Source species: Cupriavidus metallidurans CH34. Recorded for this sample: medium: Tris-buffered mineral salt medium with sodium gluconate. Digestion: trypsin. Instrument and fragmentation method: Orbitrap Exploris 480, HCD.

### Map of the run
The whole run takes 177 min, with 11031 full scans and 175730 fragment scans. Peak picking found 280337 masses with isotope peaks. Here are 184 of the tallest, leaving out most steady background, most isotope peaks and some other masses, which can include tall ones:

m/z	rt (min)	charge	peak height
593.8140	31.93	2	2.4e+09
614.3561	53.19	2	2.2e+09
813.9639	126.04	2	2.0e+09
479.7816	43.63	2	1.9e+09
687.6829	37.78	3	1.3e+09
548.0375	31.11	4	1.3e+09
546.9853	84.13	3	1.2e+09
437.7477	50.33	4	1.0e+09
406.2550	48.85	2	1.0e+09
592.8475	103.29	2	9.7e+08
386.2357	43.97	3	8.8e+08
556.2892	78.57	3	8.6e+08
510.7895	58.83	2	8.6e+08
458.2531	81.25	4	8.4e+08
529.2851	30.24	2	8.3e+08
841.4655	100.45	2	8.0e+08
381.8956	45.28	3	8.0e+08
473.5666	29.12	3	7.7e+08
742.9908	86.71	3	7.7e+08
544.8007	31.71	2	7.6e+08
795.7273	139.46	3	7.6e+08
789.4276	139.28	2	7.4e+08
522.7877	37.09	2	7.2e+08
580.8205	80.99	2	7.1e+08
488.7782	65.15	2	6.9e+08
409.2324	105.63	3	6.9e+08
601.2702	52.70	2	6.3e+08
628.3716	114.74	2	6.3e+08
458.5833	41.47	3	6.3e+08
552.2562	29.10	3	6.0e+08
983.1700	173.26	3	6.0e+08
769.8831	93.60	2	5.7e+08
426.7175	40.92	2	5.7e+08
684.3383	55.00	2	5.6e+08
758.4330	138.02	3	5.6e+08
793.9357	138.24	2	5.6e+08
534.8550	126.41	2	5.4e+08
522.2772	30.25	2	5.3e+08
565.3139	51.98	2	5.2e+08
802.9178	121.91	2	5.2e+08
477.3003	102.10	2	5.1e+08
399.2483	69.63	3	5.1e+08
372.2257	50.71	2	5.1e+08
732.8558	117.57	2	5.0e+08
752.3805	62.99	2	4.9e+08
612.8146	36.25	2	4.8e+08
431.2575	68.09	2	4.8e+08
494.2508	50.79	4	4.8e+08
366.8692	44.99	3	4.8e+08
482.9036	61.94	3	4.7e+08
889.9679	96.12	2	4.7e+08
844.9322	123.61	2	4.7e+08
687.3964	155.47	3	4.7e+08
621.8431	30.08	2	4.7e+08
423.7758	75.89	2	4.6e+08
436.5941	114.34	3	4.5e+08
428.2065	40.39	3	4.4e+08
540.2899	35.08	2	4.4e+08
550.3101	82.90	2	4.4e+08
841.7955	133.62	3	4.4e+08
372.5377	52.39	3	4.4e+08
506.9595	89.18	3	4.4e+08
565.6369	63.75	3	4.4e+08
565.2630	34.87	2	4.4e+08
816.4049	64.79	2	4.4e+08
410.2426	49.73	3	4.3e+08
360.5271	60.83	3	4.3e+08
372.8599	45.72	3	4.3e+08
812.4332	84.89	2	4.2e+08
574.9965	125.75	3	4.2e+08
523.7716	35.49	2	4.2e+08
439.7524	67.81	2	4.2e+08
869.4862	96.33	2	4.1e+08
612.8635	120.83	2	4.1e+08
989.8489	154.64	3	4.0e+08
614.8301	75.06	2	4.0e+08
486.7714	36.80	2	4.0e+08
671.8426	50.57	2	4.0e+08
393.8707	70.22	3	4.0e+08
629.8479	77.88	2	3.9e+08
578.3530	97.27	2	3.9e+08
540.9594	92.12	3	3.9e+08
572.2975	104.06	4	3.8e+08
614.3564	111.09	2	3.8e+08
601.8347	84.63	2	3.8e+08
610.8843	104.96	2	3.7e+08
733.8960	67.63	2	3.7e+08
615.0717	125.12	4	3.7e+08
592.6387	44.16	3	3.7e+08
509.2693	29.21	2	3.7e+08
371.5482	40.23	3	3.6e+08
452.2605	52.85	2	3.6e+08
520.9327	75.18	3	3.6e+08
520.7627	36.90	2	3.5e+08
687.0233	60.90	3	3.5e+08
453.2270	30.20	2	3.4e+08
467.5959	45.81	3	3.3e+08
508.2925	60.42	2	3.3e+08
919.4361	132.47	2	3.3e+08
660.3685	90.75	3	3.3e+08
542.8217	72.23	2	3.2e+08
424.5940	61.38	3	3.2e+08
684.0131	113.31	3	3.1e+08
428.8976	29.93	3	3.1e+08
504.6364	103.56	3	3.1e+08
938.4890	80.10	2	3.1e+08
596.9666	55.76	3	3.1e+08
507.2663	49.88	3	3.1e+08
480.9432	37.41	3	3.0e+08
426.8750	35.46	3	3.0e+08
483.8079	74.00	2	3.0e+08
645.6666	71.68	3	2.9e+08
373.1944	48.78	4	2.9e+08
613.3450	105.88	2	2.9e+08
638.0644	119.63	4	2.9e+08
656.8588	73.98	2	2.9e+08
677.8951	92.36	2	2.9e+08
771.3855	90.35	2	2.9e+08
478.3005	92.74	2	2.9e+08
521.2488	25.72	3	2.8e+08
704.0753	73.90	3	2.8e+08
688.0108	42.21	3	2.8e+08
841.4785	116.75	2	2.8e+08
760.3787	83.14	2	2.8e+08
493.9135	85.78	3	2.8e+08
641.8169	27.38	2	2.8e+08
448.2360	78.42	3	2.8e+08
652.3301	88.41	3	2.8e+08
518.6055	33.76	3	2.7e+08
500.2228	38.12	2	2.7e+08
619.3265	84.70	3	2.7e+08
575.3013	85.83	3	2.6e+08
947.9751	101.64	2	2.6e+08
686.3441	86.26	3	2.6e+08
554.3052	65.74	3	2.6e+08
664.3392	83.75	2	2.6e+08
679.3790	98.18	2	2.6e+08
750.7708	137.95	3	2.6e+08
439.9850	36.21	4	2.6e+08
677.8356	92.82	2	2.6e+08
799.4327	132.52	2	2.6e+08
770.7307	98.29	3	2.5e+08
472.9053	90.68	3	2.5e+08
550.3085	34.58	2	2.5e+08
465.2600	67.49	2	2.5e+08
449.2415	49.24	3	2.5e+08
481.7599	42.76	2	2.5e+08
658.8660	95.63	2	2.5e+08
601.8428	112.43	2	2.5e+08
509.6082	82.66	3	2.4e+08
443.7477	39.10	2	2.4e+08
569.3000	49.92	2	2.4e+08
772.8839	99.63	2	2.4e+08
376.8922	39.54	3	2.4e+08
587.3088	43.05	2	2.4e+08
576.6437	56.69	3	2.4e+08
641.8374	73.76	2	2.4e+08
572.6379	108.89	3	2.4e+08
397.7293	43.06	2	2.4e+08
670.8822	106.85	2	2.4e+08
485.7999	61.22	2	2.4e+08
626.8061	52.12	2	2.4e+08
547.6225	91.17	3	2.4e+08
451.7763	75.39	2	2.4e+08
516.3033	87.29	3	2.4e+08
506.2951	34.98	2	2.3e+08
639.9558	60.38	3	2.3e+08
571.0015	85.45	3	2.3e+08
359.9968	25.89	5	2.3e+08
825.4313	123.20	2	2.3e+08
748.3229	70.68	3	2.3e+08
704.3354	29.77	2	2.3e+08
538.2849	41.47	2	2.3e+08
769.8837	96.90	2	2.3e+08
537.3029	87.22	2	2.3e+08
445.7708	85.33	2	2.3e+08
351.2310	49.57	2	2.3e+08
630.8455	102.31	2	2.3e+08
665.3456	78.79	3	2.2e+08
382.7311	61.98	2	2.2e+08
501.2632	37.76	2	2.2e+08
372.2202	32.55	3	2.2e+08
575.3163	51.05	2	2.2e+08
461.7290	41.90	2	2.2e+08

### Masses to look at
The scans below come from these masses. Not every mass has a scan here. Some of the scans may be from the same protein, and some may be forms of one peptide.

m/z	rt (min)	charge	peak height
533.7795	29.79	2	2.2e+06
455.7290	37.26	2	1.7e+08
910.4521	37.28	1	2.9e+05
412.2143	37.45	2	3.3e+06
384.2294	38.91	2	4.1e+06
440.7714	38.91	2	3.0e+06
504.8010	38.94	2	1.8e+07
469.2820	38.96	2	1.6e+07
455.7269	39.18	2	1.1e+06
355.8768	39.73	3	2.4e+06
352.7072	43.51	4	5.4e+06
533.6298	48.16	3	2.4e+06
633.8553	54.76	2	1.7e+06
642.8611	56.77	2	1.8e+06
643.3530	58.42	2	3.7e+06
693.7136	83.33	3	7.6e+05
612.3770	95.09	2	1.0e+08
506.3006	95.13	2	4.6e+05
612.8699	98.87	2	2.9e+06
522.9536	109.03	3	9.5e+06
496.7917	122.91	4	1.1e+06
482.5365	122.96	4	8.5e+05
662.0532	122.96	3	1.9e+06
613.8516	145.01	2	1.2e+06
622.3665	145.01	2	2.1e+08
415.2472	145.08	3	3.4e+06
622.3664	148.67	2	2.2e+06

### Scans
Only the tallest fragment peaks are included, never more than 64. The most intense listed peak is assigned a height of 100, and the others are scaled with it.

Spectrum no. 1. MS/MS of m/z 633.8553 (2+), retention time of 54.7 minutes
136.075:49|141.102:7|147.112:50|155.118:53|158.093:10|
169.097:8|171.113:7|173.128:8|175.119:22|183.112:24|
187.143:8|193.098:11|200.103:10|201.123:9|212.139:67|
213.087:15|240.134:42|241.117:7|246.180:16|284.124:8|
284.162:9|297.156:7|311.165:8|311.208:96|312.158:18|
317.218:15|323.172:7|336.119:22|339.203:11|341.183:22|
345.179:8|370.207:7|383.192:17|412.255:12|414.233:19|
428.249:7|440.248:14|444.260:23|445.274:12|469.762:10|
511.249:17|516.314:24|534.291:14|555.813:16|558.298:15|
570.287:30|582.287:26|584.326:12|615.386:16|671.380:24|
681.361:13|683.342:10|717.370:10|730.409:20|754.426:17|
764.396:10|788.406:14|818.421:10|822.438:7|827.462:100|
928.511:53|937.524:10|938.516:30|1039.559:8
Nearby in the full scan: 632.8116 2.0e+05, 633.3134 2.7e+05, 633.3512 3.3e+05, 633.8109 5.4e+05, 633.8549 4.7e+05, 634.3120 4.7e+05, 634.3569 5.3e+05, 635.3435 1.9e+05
Interpretation: VGT[-18.0106]VTPDVAQAVK
Assignment confidence: moderate, 80%
Alternatives: anything else (very weak, 20%)
Protein: Large ribosomal subunit protein uL1 (rplA, Q1LI17), if the peptide is right
Peak annotations:
147.112,y1
246.180,y2
317.218,y3
445.274,y4
516.314,y5
615.386,y6
730.409,y7
827.462,y8
414.233,y8²⁺
928.511,y9
555.813,y11²⁺
584.326,y12²⁺
240.134,b3
339.203,b4
440.248,b5
822.438,b9
428.249,y4-NH3
212.139,a3
311.208,a4
412.255,a5
284.162,int(T[-18.0106]VT)
341.183,int(GT[-18.0106]VT)
370.207,int(VAQA)
383.192,int(PDVA)
511.249,int(PDVAQ)
582.287,int(PDVAQA)

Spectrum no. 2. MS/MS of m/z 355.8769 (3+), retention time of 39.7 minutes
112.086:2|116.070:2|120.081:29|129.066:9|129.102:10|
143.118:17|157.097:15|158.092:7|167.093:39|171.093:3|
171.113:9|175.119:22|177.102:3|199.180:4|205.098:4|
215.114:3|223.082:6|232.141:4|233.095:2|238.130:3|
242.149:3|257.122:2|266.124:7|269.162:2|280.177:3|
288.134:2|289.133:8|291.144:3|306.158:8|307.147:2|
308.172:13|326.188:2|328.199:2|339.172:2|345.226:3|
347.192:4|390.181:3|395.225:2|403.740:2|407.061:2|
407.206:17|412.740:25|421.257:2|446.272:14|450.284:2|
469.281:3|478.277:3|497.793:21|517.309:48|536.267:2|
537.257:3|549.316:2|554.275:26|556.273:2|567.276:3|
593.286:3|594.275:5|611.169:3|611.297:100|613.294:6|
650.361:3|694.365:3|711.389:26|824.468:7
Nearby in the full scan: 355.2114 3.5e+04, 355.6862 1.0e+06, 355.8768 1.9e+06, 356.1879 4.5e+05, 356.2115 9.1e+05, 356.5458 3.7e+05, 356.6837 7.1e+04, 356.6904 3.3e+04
Interpretation: AGIIH[+57.0215]ATIGR
Assignment confidence: strong, 90%
Alternatives: nothing close
Protein: Large ribosomal subunit protein uL1 (rplA, Q1LI17)
Peak annotations:
175.119,y1
232.141,y2
345.226,y3
446.272,y4
517.309,y5
711.389,y6
824.468,y7
412.740,y7²⁺
469.281,y8²⁺
497.793,y9²⁺
129.066,b2
242.149,b3
549.316,b5
158.092,y1-NH3
215.114,y2-NH3
328.199,y3-NH3
694.365,y6-NH3
347.192,y6-H2O²⁺
421.257,int(IIH[+57.0215])
478.277,int(GIIH[+57.0215])
112.086,imm. R-NH3

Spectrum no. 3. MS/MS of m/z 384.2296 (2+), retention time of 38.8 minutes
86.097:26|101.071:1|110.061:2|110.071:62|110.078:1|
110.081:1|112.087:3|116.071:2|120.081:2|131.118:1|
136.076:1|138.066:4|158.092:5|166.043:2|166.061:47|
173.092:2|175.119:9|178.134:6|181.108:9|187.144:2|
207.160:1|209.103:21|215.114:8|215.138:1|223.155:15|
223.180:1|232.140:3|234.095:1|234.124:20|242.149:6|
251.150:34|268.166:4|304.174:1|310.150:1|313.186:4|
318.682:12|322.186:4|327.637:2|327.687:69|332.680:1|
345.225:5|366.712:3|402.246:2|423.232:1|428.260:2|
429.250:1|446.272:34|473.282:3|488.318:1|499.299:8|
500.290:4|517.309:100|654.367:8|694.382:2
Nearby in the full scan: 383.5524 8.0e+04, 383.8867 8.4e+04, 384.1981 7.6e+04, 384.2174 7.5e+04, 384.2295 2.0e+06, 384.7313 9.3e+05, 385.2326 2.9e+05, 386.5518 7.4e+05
Compared with scan 2, the neutral mass is about 298.16 Da lighter. Shared peaks include that scan's y1, y2, y3, y4 and y5. Shifted by that mass: that scan's b5 to 251.150 (b2 here).
Interpretation: IHATIGR
Assignment confidence: very strong, 99%
Alternatives: nothing close
Protein: Large ribosomal subunit protein uL1 (rplA, Q1LI17)
Peak annotations:
175.119,y1
232.140,y2
345.225,y3
446.272,y4
517.309,y5
654.367,y6
327.687,y6²⁺
251.150,b2
322.186,b3
423.232,b4
158.092,y1-NH3
215.114,y2-NH3
428.260,y4-H2O
429.250,y4-NH3
499.299,y5-H2O
318.682,y6-H2O²⁺
304.174,b3-H2O
223.155,a2
173.092,int(AT)
181.108,int(HA-CO)
187.144,int(TI-CO)
209.103,int(HA)
215.138,int(TI)
310.150,int(HAT)
86.097,imm. L/I
110.071,imm. H
112.087,imm. R-NH3

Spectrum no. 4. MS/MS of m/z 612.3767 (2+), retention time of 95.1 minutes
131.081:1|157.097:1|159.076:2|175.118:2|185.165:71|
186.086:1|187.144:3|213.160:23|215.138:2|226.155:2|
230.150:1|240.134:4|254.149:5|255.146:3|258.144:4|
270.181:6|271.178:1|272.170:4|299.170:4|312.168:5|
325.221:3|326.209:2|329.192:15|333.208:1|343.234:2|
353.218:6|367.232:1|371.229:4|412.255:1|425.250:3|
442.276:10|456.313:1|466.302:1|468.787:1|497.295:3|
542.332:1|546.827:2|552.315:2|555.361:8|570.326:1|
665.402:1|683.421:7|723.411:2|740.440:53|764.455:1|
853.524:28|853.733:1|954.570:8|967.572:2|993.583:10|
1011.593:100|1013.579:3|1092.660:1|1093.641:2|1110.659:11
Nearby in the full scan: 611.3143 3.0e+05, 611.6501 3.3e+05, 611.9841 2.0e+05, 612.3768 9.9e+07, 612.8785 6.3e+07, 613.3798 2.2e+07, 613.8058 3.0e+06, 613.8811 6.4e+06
Interpretation: IVGTLGQILGPR
Assignment confidence: very strong, 99%
Alternatives: nothing close
Protein: Large ribosomal subunit protein uL1 (rplA, Q1LI17)
Peak annotations:
175.118,y1
272.170,y2
329.192,y3
442.276,y4
555.361,y5
683.421,y6
740.440,y7
853.524,y8
954.570,y9
1011.593,y10
1110.659,y11
213.160,b2
270.181,b3
371.229,b4
255.146,y2-NH3
312.168,y3-NH3
425.250,y4-NH3
723.411,y7-NH3
468.787,y9-H2O²⁺
993.583,y10-H2O
497.295,y10-H2O²⁺
1092.660,y11-H2O
1093.641,y11-NH3
546.827,y11-H2O²⁺
353.218,b4-H2O
466.302,b5-H2O
185.165,a2
343.234,a4
131.081,int(GT-CO)
157.097,int(VG)
159.076,int(GT)
186.086,int(GQ)
187.144,int(TL-CO)
215.138,int(TL)
240.134,int(VGT-H2O)
258.144,int(VGT)
299.170,int(LGQ)
412.255,int(LGQI)

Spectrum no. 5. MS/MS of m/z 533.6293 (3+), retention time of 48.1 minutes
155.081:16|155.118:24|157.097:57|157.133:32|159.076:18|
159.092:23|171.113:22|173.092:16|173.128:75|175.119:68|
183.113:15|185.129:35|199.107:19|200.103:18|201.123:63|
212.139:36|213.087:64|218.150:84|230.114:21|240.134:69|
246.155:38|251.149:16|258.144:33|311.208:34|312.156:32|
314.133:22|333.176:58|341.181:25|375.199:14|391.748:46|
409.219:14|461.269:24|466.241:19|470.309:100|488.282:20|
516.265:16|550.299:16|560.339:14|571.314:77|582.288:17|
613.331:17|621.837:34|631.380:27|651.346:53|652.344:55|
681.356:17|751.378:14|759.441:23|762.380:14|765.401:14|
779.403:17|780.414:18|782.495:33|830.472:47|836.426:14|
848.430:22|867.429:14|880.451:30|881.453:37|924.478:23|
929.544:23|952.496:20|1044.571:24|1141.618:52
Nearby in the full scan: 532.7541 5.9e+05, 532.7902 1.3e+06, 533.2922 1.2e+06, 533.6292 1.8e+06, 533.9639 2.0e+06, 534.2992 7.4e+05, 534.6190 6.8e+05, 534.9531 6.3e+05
Interpretation: VGTVTPDVAQAVKN[+0.9840]AK
Assignment confidence: very strong, 98%
Alternatives: nothing close
Protein: Large ribosomal subunit protein uL1 (rplA, Q1LI17)
Peak annotations:
218.150,y2
333.176,y3
461.269,y4
560.339,y5
631.380,y6
759.441,y7
830.472,y8
929.544,y9
1044.571,y10
1141.618,y11
571.314,y11²⁺
621.837,y12²⁺
157.097,b2
258.144,b3
201.123,y2-NH3
613.331,y12-NH3²⁺
240.134,b3-H2O
312.156,int(PDV)
314.133,int(TPD)
582.288,int(PDVAQA)

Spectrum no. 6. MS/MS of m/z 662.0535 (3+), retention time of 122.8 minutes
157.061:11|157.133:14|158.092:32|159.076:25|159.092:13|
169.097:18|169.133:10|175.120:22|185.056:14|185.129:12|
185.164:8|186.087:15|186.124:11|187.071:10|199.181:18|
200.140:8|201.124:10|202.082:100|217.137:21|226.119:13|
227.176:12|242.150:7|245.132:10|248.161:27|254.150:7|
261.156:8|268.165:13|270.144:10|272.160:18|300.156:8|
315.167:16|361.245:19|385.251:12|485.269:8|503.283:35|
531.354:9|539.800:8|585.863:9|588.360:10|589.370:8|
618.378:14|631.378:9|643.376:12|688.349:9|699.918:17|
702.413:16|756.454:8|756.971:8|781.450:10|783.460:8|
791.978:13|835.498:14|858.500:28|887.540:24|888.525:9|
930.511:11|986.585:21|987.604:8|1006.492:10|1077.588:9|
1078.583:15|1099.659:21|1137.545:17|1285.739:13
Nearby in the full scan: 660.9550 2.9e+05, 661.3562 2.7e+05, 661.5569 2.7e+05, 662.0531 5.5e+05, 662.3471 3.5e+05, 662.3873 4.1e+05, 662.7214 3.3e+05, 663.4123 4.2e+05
Interpretation: SNLSALLDALVK[+57.0215]AKPATSK
Assignment confidence: strong, 90%
Alternatives: nothing close
Protein: Large ribosomal subunit protein uL1 (rplA, Q1LI17)
Peak annotations:
503.283,y5
631.378,y6
702.413,y7
887.540,y8
986.585,y9
585.863,y11²⁺
1285.739,y12
643.376,y12²⁺
699.918,y13²⁺
756.454,y14²⁺
791.978,y15²⁺
835.498,y16²⁺
202.082,b2
315.167,b3
159.092,y3-H2O²⁺
485.269,y5-H2O
783.460,y15-NH3²⁺
185.056,b2-NH3
781.450,b15-NH3²⁺
254.150,int(LSA-H2O)
270.144,int(PAT)
272.160,int(LSA)
300.156,int(LDA)

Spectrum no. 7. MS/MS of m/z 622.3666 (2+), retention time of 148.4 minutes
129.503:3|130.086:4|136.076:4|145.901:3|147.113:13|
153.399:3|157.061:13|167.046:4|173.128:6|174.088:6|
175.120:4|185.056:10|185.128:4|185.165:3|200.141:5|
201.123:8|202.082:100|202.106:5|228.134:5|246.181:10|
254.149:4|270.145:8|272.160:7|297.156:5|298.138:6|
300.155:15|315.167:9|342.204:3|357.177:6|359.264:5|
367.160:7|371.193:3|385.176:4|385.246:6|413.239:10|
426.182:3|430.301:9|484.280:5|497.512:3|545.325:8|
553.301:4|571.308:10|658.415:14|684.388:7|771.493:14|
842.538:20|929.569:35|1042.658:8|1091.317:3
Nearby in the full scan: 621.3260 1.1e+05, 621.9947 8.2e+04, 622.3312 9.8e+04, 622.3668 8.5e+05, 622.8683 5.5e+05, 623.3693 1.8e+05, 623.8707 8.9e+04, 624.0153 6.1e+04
Compared with scan 6, the neutral mass is about 740.42 Da lighter. The peaks in common include that scan's b2 and b3. Shifted by that mass: that scan's y12 to 545.325 (y5 here).
Interpretation: SNLSALLDALVK
Assignment confidence: very strong, 99%
Alternatives: nothing close
Protein: Large ribosomal subunit protein uL1 (rplA, Q1LI17)
Peak annotations:
147.113,y1
246.181,y2
359.264,y3
430.301,y4
545.325,y5
658.415,y6
771.493,y7
842.538,y8
929.569,y9
1042.658,y10
202.082,b2
315.167,b3
130.086,y1-NH3
185.056,b2-NH3
297.156,b3-H2O
298.138,b3-NH3
385.176,b4-NH3
174.088,a2
173.128,int(LS-CO)
185.128,int(AL)
200.141,int(NL-CO)
201.123,int(LS)
228.134,int(NL)
254.149,int(LSA-H2O)
272.160,int(LSA)
300.155,int(LDA)
342.204,int(LLD)
385.246,int(LSAL)
413.239,int(ALLD)

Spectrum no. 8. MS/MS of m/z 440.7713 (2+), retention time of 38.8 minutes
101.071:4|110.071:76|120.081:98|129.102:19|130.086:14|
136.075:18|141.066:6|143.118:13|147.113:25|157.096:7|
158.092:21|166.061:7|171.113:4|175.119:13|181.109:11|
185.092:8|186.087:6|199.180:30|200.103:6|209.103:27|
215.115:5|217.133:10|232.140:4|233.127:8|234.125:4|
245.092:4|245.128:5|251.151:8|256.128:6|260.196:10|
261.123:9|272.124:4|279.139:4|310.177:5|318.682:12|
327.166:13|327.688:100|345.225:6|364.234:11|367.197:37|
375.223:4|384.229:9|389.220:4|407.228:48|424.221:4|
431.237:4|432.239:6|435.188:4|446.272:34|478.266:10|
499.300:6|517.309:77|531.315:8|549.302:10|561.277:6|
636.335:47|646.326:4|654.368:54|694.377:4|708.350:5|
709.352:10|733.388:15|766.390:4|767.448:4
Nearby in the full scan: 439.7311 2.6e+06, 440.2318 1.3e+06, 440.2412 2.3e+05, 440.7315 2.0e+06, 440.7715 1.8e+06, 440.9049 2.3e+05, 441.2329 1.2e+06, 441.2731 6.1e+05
Compared with scan 3, this peptide measures about 113.08 Da heavier. The two peak together, so the shorter may have broken off the longer in the ion source. The peaks in common include scan 3's y1, y2, y3, y4, y5, y6 and y6²⁺. Moved by the same mass: that scan's b2 to 364.234 (b3 here).
Interpretation: IIHATIGR
Assignment confidence: very strong, 99%
Alternatives: nothing close
Protein: Large ribosomal subunit protein uL1 (rplA, Q1LI17)
Peak annotations:
175.119,y1
232.140,y2
345.225,y3
446.272,y4
517.309,y5
654.368,y6
327.688,y6²⁺
767.448,y7
384.229,y7²⁺
364.234,b3
158.092,y1-NH3
215.115,y2-NH3
499.300,y5-H2O
318.682,y6-H2O²⁺
375.223,y7-H2O²⁺
199.180,a2
143.118,int(IG-CO)
171.113,int(IG)
181.109,int(HA-CO)
209.103,int(HA)
251.151,int(IH)
110.071,imm. H

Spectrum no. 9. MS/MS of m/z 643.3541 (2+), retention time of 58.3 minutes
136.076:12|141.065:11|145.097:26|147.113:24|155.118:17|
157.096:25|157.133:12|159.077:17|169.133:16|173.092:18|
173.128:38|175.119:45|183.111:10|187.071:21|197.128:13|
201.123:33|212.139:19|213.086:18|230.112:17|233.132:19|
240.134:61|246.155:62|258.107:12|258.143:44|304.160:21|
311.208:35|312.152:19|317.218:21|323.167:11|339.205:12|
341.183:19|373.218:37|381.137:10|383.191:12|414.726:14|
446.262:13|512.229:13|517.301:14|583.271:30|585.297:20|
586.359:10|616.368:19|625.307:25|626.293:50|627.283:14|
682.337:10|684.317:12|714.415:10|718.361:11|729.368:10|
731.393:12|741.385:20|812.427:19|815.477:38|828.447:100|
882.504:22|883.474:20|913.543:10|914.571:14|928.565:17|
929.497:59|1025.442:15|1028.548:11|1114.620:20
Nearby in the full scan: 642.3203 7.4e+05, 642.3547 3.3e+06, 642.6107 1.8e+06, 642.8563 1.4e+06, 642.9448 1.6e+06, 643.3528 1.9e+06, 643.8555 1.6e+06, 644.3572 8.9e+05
Compared with scan 5, this peptide measures about 313.17 Da lighter. Recurring here: that scan's b2 and b3. Shifted by that mass: scan 5's y7 to 446.262 (y4 here), y8 to 517.301 (y5 here), y9 to 616.368 (y6 here), y10 to 731.393 (y7 here), y11 to 828.447 (y8 here).
Interpretation: VGTVTPDVAQ[+0.9840]AVK
Assignment confidence: very strong, 99%
Alternatives: nothing close
Protein: Large ribosomal subunit protein uL1 (rplA, Q1LI17)
Peak annotations:
147.113,y1
317.218,y3
446.262,y4
517.301,y5
616.368,y6
731.393,y7
828.447,y8
414.726,y8²⁺
929.497,y9
1028.548,y10
157.096,b2
258.143,b3
240.134,b3-H2O
339.205,b4-H2O
383.191,int(PDVA)
583.271,int(PDVAQ[+0.9840]A)

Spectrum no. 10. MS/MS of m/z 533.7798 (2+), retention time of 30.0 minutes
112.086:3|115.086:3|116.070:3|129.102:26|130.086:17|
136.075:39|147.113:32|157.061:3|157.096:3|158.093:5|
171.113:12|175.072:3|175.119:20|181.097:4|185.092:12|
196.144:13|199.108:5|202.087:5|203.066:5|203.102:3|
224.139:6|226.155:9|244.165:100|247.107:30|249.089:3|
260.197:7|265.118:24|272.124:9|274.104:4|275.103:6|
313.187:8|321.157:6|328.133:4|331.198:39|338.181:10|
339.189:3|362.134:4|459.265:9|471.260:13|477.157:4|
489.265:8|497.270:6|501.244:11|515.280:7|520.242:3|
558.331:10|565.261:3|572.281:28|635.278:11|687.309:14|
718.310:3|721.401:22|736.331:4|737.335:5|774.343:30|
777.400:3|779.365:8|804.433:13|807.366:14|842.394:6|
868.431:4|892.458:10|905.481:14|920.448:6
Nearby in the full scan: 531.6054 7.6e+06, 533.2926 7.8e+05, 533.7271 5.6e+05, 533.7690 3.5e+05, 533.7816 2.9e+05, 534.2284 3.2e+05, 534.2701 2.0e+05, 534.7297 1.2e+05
Interpretation: RSFEDTALK
Assignment confidence: strong, 85%
Alternatives: anything else (very weak, 15%)
Protein: Large ribosomal subunit protein uL1 (rplA, Q1LI17)
Peak annotations:
147.113,y1
260.197,y2
635.278,b5
736.331,b6
807.366,b7
920.448,b8
129.102,y1-H2O
130.086,y1-NH3
718.310,b6-H2O
779.365,a7
892.458,a8
112.086,imm. R-NH3
Probable co-eluting peptide: EYSDAYYR [z=2] - y1 175.119, y2 338.181, y3 501.244, y4 572.281, y5 687.309, y6 774.343

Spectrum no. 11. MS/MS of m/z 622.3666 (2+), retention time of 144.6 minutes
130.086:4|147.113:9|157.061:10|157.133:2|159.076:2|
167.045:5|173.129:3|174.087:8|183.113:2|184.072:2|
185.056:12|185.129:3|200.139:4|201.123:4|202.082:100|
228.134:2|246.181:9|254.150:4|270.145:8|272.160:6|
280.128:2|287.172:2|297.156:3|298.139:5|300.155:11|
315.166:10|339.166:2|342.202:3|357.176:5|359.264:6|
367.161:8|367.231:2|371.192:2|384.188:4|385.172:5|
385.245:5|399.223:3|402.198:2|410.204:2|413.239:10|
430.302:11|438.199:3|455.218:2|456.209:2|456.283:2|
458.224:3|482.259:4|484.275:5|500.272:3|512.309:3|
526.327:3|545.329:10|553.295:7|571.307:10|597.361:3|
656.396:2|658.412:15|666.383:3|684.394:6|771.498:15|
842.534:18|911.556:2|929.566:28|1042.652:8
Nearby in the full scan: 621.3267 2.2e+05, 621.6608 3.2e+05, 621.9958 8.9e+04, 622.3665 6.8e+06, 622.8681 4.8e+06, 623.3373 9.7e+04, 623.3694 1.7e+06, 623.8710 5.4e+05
Same precursor as scan 7, but 4 min earlier. The peaks in common include that scan's y3, y4, y5, y6, y7, y8, y9 and y10.
Interpretation: SNLSALLDALVK
Assignment confidence: very strong, 99%
Alternatives: nothing close
Protein: Large ribosomal subunit protein uL1 (rplA, Q1LI17)
Peak annotations:
147.113,y1
246.181,y2
359.264,y3
430.302,y4
545.329,y5
658.412,y6
771.498,y7
842.534,y8
929.566,y9
1042.652,y10
202.082,b2
315.166,b3
402.198,b4
130.086,y1-NH3
911.556,y9-H2O
456.283,y9-H2O²⁺
184.072,b2-H2O
185.056,b2-NH3
297.156,b3-H2O
298.139,b3-NH3
384.188,b4-H2O
385.172,b4-NH3
456.209,b5-NH3
174.087,a2
287.172,a3
157.133,int(AL-CO)
159.076,int(SA)
173.129,int(LS-CO)
183.113,int(LS-H2O)
185.129,int(AL)
200.139,int(NL-CO)
201.123,int(LS)
228.134,int(NL)
254.150,int(LSA-H2O)
272.160,int(LSA)
300.155,int(LDA)
342.202,int(LLD)
385.245,int(LSAL)
399.223,int(DALV)
413.239,int(ALLD)

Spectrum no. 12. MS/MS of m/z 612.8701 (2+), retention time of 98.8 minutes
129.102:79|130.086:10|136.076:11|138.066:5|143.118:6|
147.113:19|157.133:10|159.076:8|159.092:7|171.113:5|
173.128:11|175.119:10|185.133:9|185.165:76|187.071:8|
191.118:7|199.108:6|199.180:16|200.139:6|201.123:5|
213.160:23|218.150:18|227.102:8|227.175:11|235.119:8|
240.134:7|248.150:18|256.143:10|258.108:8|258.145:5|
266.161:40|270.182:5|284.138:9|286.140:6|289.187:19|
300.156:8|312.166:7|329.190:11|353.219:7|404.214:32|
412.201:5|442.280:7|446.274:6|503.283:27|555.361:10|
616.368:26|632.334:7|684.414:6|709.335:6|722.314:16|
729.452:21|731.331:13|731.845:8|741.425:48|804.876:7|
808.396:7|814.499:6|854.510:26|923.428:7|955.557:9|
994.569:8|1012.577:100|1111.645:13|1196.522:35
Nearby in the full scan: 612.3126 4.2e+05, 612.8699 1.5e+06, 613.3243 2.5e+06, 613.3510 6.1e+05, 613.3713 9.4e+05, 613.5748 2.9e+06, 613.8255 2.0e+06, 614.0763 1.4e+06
Against scan 4, this peptide measures about 0.99 Da heavier. Shared peaks include scan 4's b2, b3, y1, y3, y4 and y5. Shifted by that mass: scan 4's y7 to 741.425, y8 to 854.510, y9 to 955.557, y10 to 1012.577, y11 to 1111.645.
Interpretation: IVGTLGQ[+0.9840]ILGPR
Assignment confidence: very strong, 98%
Alternatives: nothing close
Protein: Large ribosomal subunit protein uL1 (rplA, Q1LI17)
Peak annotations:
175.119,y1
329.190,y3
442.280,y4
555.361,y5
741.425,y7
854.510,y8
955.557,y9
1012.577,y10
1111.645,y11
213.160,b2
270.182,b3
312.166,y3-NH3
994.569,y10-H2O
353.219,b4-H2O
185.165,a2
240.134,int(VGT-H2O)
258.145,int(VGT)
300.156,int(LGQ[+0.9840])

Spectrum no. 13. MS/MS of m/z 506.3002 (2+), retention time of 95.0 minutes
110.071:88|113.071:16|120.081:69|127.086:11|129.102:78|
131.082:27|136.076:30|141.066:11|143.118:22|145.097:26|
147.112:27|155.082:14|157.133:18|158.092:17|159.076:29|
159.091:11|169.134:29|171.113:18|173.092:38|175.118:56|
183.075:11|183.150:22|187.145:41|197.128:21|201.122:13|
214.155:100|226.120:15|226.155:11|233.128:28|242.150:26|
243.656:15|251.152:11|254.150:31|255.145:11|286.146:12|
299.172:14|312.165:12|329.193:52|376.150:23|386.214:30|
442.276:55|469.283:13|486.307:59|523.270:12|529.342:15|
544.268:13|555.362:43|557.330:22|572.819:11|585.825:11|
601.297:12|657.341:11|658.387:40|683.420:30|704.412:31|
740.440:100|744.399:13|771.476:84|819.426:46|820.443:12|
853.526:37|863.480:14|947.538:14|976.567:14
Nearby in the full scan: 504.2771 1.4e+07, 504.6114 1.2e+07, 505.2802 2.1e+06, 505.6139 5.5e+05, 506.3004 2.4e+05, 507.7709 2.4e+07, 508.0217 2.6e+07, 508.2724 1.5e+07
Relative to scan 4, the neutral mass is about 212.15 Da lighter. Shared peaks include scan 4's y1, y3, y4, y5 and y8. Shifted by that mass: that scan's b4 to 159.076 (b2 here).
Interpretation: GTLGQILGPR
Assignment confidence: very strong, 99%
Alternatives: nothing close
Protein: Large ribosomal subunit protein uL1 (rplA, Q1LI17)
Peak annotations:
175.118,y1
329.193,y3
442.276,y4
555.362,y5
853.526,y8
159.076,b2
740.440,b8
158.092,y1-NH3
255.145,y2-NH3
312.165,y3-NH3
469.283,y9-NH3²⁺
141.066,b2-H2O
254.150,b3-H2O
131.082,a2
299.172,int(LGQ)

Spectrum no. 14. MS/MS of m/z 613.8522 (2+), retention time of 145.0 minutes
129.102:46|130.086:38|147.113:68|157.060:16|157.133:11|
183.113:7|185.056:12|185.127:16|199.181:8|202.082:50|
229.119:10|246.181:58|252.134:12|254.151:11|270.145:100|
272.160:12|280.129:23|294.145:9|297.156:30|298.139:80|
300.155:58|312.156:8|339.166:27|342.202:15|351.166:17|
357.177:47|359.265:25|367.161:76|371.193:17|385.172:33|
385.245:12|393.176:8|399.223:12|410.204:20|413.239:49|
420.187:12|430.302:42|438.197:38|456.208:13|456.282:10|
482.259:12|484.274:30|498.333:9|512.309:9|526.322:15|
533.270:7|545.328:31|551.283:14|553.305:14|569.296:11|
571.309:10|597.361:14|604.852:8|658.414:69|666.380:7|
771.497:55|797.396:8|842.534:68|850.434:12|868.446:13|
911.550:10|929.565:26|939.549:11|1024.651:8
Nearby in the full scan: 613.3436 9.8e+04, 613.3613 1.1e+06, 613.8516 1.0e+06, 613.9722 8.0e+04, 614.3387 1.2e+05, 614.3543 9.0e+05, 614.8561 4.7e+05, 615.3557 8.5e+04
Interpretation: SN[-17.0265]LSALLDALVK
Assignment confidence: very weak, 35%
Alternatives: anything else (moderate, 65%)
Protein: Large ribosomal subunit protein uL1 (rplA, Q1LI17), if the peptide is right
Peak annotations:
147.113,y1
246.181,y2
359.265,y3
430.302,y4
545.328,y5
658.414,y6
771.497,y7
842.534,y8
929.565,y9
185.056,b2
298.139,b3
385.172,b4
456.208,b5
569.296,b6
797.396,b8
868.446,b9
129.102,y1-H2O
130.086,y1-NH3
911.550,y9-H2O
456.282,y9-H2O²⁺
280.129,b3-H2O
367.161,b4-H2O
438.197,b5-H2O
551.283,b6-H2O
850.434,b9-H2O
157.060,a2
270.145,a3
357.177,a4
604.852,precursor-H2O²⁺
157.133,int(AL-CO)
185.127,int(AL)
229.119,int(LD)
254.151,int(LSA-H2O)
272.160,int(LSA)
300.155,int(LDA)
342.202,int(LLD)
385.245,int(LSAL)
399.223,int(DALV)
413.239,int(ALLD)

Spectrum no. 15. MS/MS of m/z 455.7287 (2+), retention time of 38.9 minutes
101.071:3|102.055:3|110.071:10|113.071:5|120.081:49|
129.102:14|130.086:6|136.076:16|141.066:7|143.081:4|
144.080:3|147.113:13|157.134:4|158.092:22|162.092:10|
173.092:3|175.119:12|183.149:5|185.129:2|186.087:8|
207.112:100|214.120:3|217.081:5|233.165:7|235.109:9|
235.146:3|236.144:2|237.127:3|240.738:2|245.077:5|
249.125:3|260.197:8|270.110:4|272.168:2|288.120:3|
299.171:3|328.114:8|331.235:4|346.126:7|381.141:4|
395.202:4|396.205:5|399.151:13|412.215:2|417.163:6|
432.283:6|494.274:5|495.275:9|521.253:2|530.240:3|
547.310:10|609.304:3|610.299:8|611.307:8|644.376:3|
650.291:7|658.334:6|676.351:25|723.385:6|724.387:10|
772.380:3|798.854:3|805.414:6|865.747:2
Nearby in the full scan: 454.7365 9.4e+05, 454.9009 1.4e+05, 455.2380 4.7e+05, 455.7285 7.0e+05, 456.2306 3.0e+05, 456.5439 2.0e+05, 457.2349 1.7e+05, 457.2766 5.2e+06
Interpretation: SFEDTALK
Assignment confidence: very strong, 99%
Alternatives: nothing close
Protein: Large ribosomal subunit protein uL1 (rplA, Q1LI17)
Peak annotations:
147.113,y1
260.197,y2
331.235,y3
432.283,y4
547.310,y5
676.351,y6
412.215,y7²⁺
235.109,b2
129.102,y1-H2O
130.086,y1-NH3
805.414,y7-H2O
207.112,a2
157.134,int(AL-CO)
173.092,int(TA)
185.129,int(AL)
217.081,int(DT)
245.077,int(ED)
270.110,int(DTA-H2O)
288.120,int(DTA)
328.114,int(EDT-H2O)
346.126,int(EDT)
417.163,int(EDTA)
102.055,imm. E
120.081,imm. F

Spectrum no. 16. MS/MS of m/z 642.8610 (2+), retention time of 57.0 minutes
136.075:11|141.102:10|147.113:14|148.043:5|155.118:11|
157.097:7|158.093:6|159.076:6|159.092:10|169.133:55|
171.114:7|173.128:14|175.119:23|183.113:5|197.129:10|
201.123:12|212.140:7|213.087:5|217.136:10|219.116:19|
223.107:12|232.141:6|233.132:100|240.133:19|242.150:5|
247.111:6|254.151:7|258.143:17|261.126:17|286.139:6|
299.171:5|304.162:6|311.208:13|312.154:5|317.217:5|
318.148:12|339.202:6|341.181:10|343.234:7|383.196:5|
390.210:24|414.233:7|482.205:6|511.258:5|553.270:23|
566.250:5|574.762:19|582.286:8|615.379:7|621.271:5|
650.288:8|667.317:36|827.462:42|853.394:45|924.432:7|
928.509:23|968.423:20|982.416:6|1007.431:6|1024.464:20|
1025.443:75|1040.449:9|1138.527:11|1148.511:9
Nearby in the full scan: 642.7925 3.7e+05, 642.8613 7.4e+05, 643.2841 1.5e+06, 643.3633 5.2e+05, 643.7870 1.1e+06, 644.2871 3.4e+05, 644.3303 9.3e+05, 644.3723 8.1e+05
Relative to scan 9, the neutral mass is about 0.99 Da lighter. The peaks in common include that scan's b2, b3, y1 and y3. Shifted by that mass, divided by the ion's charge: scan 9's y6 to 615.379, y8 to 827.462, y8²⁺ to 414.233, y9 to 928.509.
Interpretation: VGTVTPDVAQAVK
Assignment confidence: very strong, 99%
Alternatives: nothing close
Protein: Large ribosomal subunit protein uL1 (rplA, Q1LI17)
Peak annotations:
147.113,y1
317.217,y3
615.379,y6
827.462,y8
414.233,y8²⁺
928.509,y9
157.097,b2
258.143,b3
240.133,b3-H2O
339.202,b4-H2O

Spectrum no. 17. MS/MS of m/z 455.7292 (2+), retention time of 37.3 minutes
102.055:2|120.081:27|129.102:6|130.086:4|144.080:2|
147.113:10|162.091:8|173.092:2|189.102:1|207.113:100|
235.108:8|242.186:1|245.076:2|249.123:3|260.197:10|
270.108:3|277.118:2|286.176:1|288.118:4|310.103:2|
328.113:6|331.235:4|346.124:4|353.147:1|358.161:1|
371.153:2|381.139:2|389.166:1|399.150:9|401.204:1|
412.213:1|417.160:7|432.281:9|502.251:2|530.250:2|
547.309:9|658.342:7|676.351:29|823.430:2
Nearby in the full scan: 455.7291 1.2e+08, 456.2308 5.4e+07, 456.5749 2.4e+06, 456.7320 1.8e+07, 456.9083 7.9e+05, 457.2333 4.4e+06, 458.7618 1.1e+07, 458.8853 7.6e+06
The same precursor as scan 15, but 2 min earlier. Shared peaks include scan 15's b2, y1, y2, y3, y4, y5, y6 and y7²⁺.
Interpretation: SFEDTALK
Assignment confidence: very strong, 99%
Alternatives: nothing close
Protein: Large ribosomal subunit protein uL1 (rplA, Q1LI17)
Peak annotations:
147.113,y1
260.197,y2
331.235,y3
432.281,y4
547.309,y5
676.351,y6
412.213,y7²⁺
235.108,b2
129.102,y1-H2O
130.086,y1-NH3
242.186,y2-H2O
658.342,y6-H2O
207.113,a2
173.092,int(TA)
245.076,int(ED)
249.123,int(FE-CO)
270.108,int(DTA-H2O)
277.118,int(FE)
286.176,int(TAL)
288.118,int(DTA)
328.113,int(EDT-H2O)
346.124,int(EDT)
401.204,int(DTAL)
417.160,int(EDTA)
102.055,imm. E
120.081,imm. F

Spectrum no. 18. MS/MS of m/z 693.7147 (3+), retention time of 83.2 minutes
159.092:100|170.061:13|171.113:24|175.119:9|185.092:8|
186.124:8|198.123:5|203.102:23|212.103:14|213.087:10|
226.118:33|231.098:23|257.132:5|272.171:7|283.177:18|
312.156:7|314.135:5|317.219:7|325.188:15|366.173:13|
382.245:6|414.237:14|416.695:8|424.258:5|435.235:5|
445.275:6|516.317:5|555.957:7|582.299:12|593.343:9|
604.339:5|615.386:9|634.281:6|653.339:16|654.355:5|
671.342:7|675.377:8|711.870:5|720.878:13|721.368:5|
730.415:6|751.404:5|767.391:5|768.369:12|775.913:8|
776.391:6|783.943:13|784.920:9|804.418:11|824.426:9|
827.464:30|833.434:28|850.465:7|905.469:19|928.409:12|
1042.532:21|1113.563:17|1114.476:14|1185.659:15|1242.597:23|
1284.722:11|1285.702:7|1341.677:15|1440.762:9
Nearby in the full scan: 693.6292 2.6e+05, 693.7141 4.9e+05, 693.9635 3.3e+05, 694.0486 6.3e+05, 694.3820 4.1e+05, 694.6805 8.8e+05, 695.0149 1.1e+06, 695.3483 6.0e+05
Relative to scan 16, this peptide measures about 794.41 Da heavier. Recurring here: scan 16's y3, y6, y8 and y8²⁺.
Interpretation: GLMPNPK[+57.0215]VGTVTPDVAQAVK
Assignment confidence: moderate, 70%
Alternatives: anything else (very weak, 30%)
Protein: Large ribosomal subunit protein uL1 (rplA, Q1LI17), if the peptide is right
Peak annotations:
317.219,y3
445.275,y4
516.317,y5
615.386,y6
730.415,y7
827.464,y8
414.237,y8²⁺
1185.659,y12
1284.722,y13
783.943,y15²⁺
171.113,b2
675.377,b13²⁺

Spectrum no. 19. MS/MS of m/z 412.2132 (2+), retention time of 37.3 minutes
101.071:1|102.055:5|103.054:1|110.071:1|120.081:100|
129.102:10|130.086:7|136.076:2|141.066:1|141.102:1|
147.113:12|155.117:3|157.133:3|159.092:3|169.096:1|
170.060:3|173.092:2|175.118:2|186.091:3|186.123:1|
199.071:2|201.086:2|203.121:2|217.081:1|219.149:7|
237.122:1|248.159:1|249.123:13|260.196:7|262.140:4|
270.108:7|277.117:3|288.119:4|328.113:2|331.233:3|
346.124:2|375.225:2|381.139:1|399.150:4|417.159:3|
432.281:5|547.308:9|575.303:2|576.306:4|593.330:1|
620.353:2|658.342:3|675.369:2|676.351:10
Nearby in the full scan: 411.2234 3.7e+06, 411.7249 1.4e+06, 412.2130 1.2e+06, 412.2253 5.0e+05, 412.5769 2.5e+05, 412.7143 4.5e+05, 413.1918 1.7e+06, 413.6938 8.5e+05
Against scan 15, the neutral mass is about 87.03 Da lighter. Recurring here: that scan's y1, y2, y3, y4, y5 and y6.
Interpretation: FEDTALK
Assignment confidence: very strong, 99%
Alternatives: nothing close
Protein: Large ribosomal subunit protein uL1 (rplA, Q1LI17)
Peak annotations:
147.113,y1
260.196,y2
331.233,y3
432.281,y4
547.308,y5
676.351,y6
277.117,b2
129.102,y1-H2O
130.086,y1-NH3
658.342,y6-H2O
249.123,a2
173.092,int(TA)
199.071,int(DT-H2O)
217.081,int(DT)
270.108,int(DTA-H2O)
288.119,int(DTA)
328.113,int(EDT-H2O)
346.124,int(EDT)
417.159,int(EDTA)
102.055,imm. E
120.081,imm. F

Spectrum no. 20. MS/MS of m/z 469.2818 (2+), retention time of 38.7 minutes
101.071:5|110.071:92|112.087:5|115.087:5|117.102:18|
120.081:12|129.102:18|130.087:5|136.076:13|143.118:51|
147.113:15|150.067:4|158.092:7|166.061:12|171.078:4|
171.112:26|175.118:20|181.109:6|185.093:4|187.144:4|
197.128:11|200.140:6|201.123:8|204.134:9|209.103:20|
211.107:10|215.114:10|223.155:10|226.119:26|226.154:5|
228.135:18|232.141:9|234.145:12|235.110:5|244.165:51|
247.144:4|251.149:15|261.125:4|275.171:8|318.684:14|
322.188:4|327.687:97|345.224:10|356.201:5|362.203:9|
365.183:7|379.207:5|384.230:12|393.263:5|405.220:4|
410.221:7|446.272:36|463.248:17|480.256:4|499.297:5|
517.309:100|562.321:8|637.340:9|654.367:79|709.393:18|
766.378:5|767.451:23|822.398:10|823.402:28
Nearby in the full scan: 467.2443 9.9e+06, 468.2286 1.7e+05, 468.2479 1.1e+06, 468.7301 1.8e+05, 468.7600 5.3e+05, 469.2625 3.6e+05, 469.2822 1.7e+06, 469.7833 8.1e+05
Compared with scan 8, this peptide measures about 57.02 Da heavier. The peaks in common include that scan's y2, y3, y4, y5, y6, y6²⁺, y7 and y7²⁺.
Interpretation: GIIHATIGR
Assignment confidence: very strong, 99%
Alternatives: nothing close
Protein: Large ribosomal subunit protein uL1 (rplA, Q1LI17)
Peak annotations:
175.118,y1
232.141,y2
345.224,y3
446.272,y4
517.309,y5
654.367,y6
327.687,y6²⁺
767.451,y7
384.230,y7²⁺
171.112,b2
158.092,y1-NH3
215.114,y2-NH3
499.297,y5-H2O
637.340,y6-NH3
318.684,y6-H2O²⁺
143.118,a2
181.109,int(HA-CO)
209.103,int(HA)
223.155,int(IH-CO)
251.149,int(IH)
322.188,int(IHA)
110.071,imm. H
112.087,imm. R-NH3

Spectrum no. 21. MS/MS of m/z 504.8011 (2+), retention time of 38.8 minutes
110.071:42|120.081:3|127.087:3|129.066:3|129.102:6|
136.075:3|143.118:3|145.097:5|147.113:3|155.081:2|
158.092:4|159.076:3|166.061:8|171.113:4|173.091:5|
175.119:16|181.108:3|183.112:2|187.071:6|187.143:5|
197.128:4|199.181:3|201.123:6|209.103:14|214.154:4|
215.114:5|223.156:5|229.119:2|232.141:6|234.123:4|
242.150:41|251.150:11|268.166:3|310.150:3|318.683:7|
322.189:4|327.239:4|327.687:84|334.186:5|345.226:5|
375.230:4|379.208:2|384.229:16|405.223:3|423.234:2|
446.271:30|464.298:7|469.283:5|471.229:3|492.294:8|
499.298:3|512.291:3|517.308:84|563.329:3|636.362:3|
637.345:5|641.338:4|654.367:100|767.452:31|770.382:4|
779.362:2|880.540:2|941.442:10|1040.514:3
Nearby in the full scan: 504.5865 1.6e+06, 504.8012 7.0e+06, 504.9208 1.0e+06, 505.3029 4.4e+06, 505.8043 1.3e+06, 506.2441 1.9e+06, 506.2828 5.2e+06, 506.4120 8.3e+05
Compared with scan 2, the neutral mass is about 57.02 Da lighter. Recurring here: scan 2's b2, b3, y1, y2, y3, y4 and y5. Moved by the same mass, divided by the ion's charge: that scan's b5 to 492.294, y6 to 654.367, y7 to 767.452, y7²⁺ to 384.229, y9²⁺ to 469.283.
Interpretation: AGIIHATIGR
Assignment confidence: very strong, 99%
Alternatives: nothing close
Protein: Large ribosomal subunit protein uL1 (rplA, Q1LI17)
Peak annotations:
175.119,y1
232.141,y2
345.226,y3
446.271,y4
517.308,y5
654.367,y6
327.687,y6²⁺
767.452,y7
384.229,y7²⁺
880.540,y8
469.283,y9²⁺
129.066,b2
242.150,b3
492.294,b5
563.329,b6
158.092,y1-NH3
215.114,y2-NH3
499.298,y5-H2O
636.362,y6-H2O
637.345,y6-NH3
318.683,y6-H2O²⁺
214.154,a3
464.298,a5
143.118,int(GI-CO)
145.097,int(AT-CO)
155.081,int(AT-H2O)
171.113,int(GI)
173.091,int(AT)
181.108,int(HA-CO)
209.103,int(HA)
223.156,int(IH-CO)
251.150,int(IH)
310.150,int(HAT)
322.189,int(IHA)
423.234,int(IHAT)
110.071,imm. H

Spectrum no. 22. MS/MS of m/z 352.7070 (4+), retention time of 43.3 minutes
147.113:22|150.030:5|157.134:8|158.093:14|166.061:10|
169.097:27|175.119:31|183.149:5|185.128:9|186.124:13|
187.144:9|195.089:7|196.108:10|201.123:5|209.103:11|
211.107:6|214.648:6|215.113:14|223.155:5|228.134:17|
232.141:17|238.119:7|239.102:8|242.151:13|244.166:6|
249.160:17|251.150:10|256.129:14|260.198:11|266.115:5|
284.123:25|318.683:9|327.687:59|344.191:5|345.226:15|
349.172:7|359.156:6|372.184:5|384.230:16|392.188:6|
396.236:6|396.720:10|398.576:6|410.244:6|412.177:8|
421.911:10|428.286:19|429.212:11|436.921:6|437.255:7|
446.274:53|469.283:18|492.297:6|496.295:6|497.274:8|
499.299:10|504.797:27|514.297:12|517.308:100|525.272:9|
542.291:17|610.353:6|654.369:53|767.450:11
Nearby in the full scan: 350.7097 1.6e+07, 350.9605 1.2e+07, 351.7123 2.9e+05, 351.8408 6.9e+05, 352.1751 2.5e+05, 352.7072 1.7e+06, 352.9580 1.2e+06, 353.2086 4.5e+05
Interpretation: VDK[+57.0215]AGIIHATIGR
Assignment confidence: weak, 45%
Alternatives: [+57.0215]-VDKAGIIHATIGR (very weak, 30%); anything else (very weak, 25%)
The site of the modification is ambiguous.
Protein: Large ribosomal subunit protein uL1 (rplA, Q1LI17), if the peptide is right
Peak annotations for the leading candidate:
175.119,y1
232.141,y2
345.226,y3
446.274,y4
517.308,y5
654.369,y6
327.687,y6²⁺
767.450,y7
384.230,y7²⁺
469.283,y9²⁺
504.797,y10²⁺
398.576,y11³⁺
436.921,y12³⁺
158.093,y1-NH3
215.113,y2-NH3
499.299,y5-H2O
318.683,y6-H2O²⁺
496.295,y10-NH3²⁺
256.129,b5-NH3²⁺
437.255,b8-H2O²⁺
209.103,int(HA)
223.155,int(IH-CO)
242.151,int(AGI)
251.150,int(IH)
429.212,int(DK[+57.0215]AG)

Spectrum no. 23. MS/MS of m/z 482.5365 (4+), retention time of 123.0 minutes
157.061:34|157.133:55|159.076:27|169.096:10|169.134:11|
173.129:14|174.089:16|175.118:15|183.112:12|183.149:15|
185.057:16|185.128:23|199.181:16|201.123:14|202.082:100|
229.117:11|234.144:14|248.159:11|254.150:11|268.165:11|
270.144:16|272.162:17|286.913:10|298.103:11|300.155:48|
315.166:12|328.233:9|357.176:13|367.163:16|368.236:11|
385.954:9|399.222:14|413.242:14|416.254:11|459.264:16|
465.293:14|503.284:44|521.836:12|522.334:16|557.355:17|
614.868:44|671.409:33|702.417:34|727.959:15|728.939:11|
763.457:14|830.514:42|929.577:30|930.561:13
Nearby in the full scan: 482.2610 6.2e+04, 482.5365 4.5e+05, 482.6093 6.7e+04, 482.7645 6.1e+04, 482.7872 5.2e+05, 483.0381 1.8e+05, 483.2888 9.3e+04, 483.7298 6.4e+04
Against scan 6, this peptide measures about 57.02 Da lighter. Recurring here: that scan's b2, b3, y5 and y7. Moved by the same mass, divided by the ion's charge: scan 6's y8 to 830.514, y9 to 929.577, y11²⁺ to 557.355, y12²⁺ to 614.868, y13²⁺ to 671.409.
Interpretation: SNLSALLDALVKAKPATSK
Assignment confidence: very strong, 99%
Alternatives: nothing close
Protein: Large ribosomal subunit protein uL1 (rplA, Q1LI17)
Peak annotations:
234.144,y2
503.284,y5
702.417,y7
830.514,y8
929.577,y9
465.293,y9²⁺
521.836,y10²⁺
557.355,y11²⁺
614.868,y12²⁺
671.409,y13²⁺
727.959,y14²⁺
202.082,b2
315.166,b3
185.057,b2-NH3
174.089,a2
157.133,int(AL-CO)
159.076,int(SA)
169.096,int(PA)
173.129,int(LS-CO)
183.112,int(LS-H2O)
185.128,int(AL)
201.123,int(LS)
229.117,int(LD)
254.150,int(LSA-H2O)
270.144,int(PAT)
272.162,int(LSA)
300.155,int(LDA)
328.233,int(KAK)
357.176,int(PATS)
399.222,int(DALV)
413.242,int(ALLD)
522.334,y10²⁺+i

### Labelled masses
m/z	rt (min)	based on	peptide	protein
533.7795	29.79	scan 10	RSFEDTALK	rplA
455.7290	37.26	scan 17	SFEDTALK	rplA
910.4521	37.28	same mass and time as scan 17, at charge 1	SFEDTALK	rplA
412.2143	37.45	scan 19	FEDTALK	rplA
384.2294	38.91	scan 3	IHATIGR	rplA
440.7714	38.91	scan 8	IIHATIGR	rplA
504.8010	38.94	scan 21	AGIIHATIGR	rplA
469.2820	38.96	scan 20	GIIHATIGR	rplA
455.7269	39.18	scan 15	SFEDTALK	rplA
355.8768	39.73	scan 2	AGIIH[+57.0215]ATIGR	rplA
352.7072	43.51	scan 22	VDK[+57.0215]AGIIHATIGR (only a guess)	rplA, if the peptide is right
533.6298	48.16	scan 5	VGTVTPDVAQAVKN[+0.9840]AK	rplA
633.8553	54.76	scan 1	VGT[-18.0106]VTPDVAQAVK (uncertain)	rplA, if the peptide is right
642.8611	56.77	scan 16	VGTVTPDVAQAVK	rplA
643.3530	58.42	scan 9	VGTVTPDVAQ[+0.9840]AVK	rplA
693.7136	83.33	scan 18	GLMPNPK[+57.0215]VGTVTPDVAQAVK (uncertain)	rplA, if the peptide is right
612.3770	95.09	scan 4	IVGTLGQILGPR	rplA
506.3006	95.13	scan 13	GTLGQILGPR	rplA
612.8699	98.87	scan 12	IVGTLGQ[+0.9840]ILGPR	rplA
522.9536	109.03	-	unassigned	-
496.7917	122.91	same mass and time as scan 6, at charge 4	SNLSALLDALVK[+57.0215]AKPATSK	rplA
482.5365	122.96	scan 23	SNLSALLDALVKAKPATSK	rplA
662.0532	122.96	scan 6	SNLSALLDALVK[+57.0215]AKPATSK	rplA
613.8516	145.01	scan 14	SN[-17.0265]LSALLDALVK (only a guess)	rplA, if the peptide is right
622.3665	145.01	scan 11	SNLSALLDALVK	rplA
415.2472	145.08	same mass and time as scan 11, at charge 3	SNLSALLDALVK	rplA
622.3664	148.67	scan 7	SNLSALLDALVK	rplA

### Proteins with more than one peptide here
- Scans 2, 3, 4, 5, 6, 7, 8, 9, 10, 11, 12, 13, 15, 16, 17, 19, 20, 21 and 23: 13 peptides of Large ribosomal subunit protein uL1 (rplA, Q1LI17). These scans cover residues 123-134, 142-157 and 168-205 of its 231 residues. Scans 1, 14, 18 and 22 may belong here too.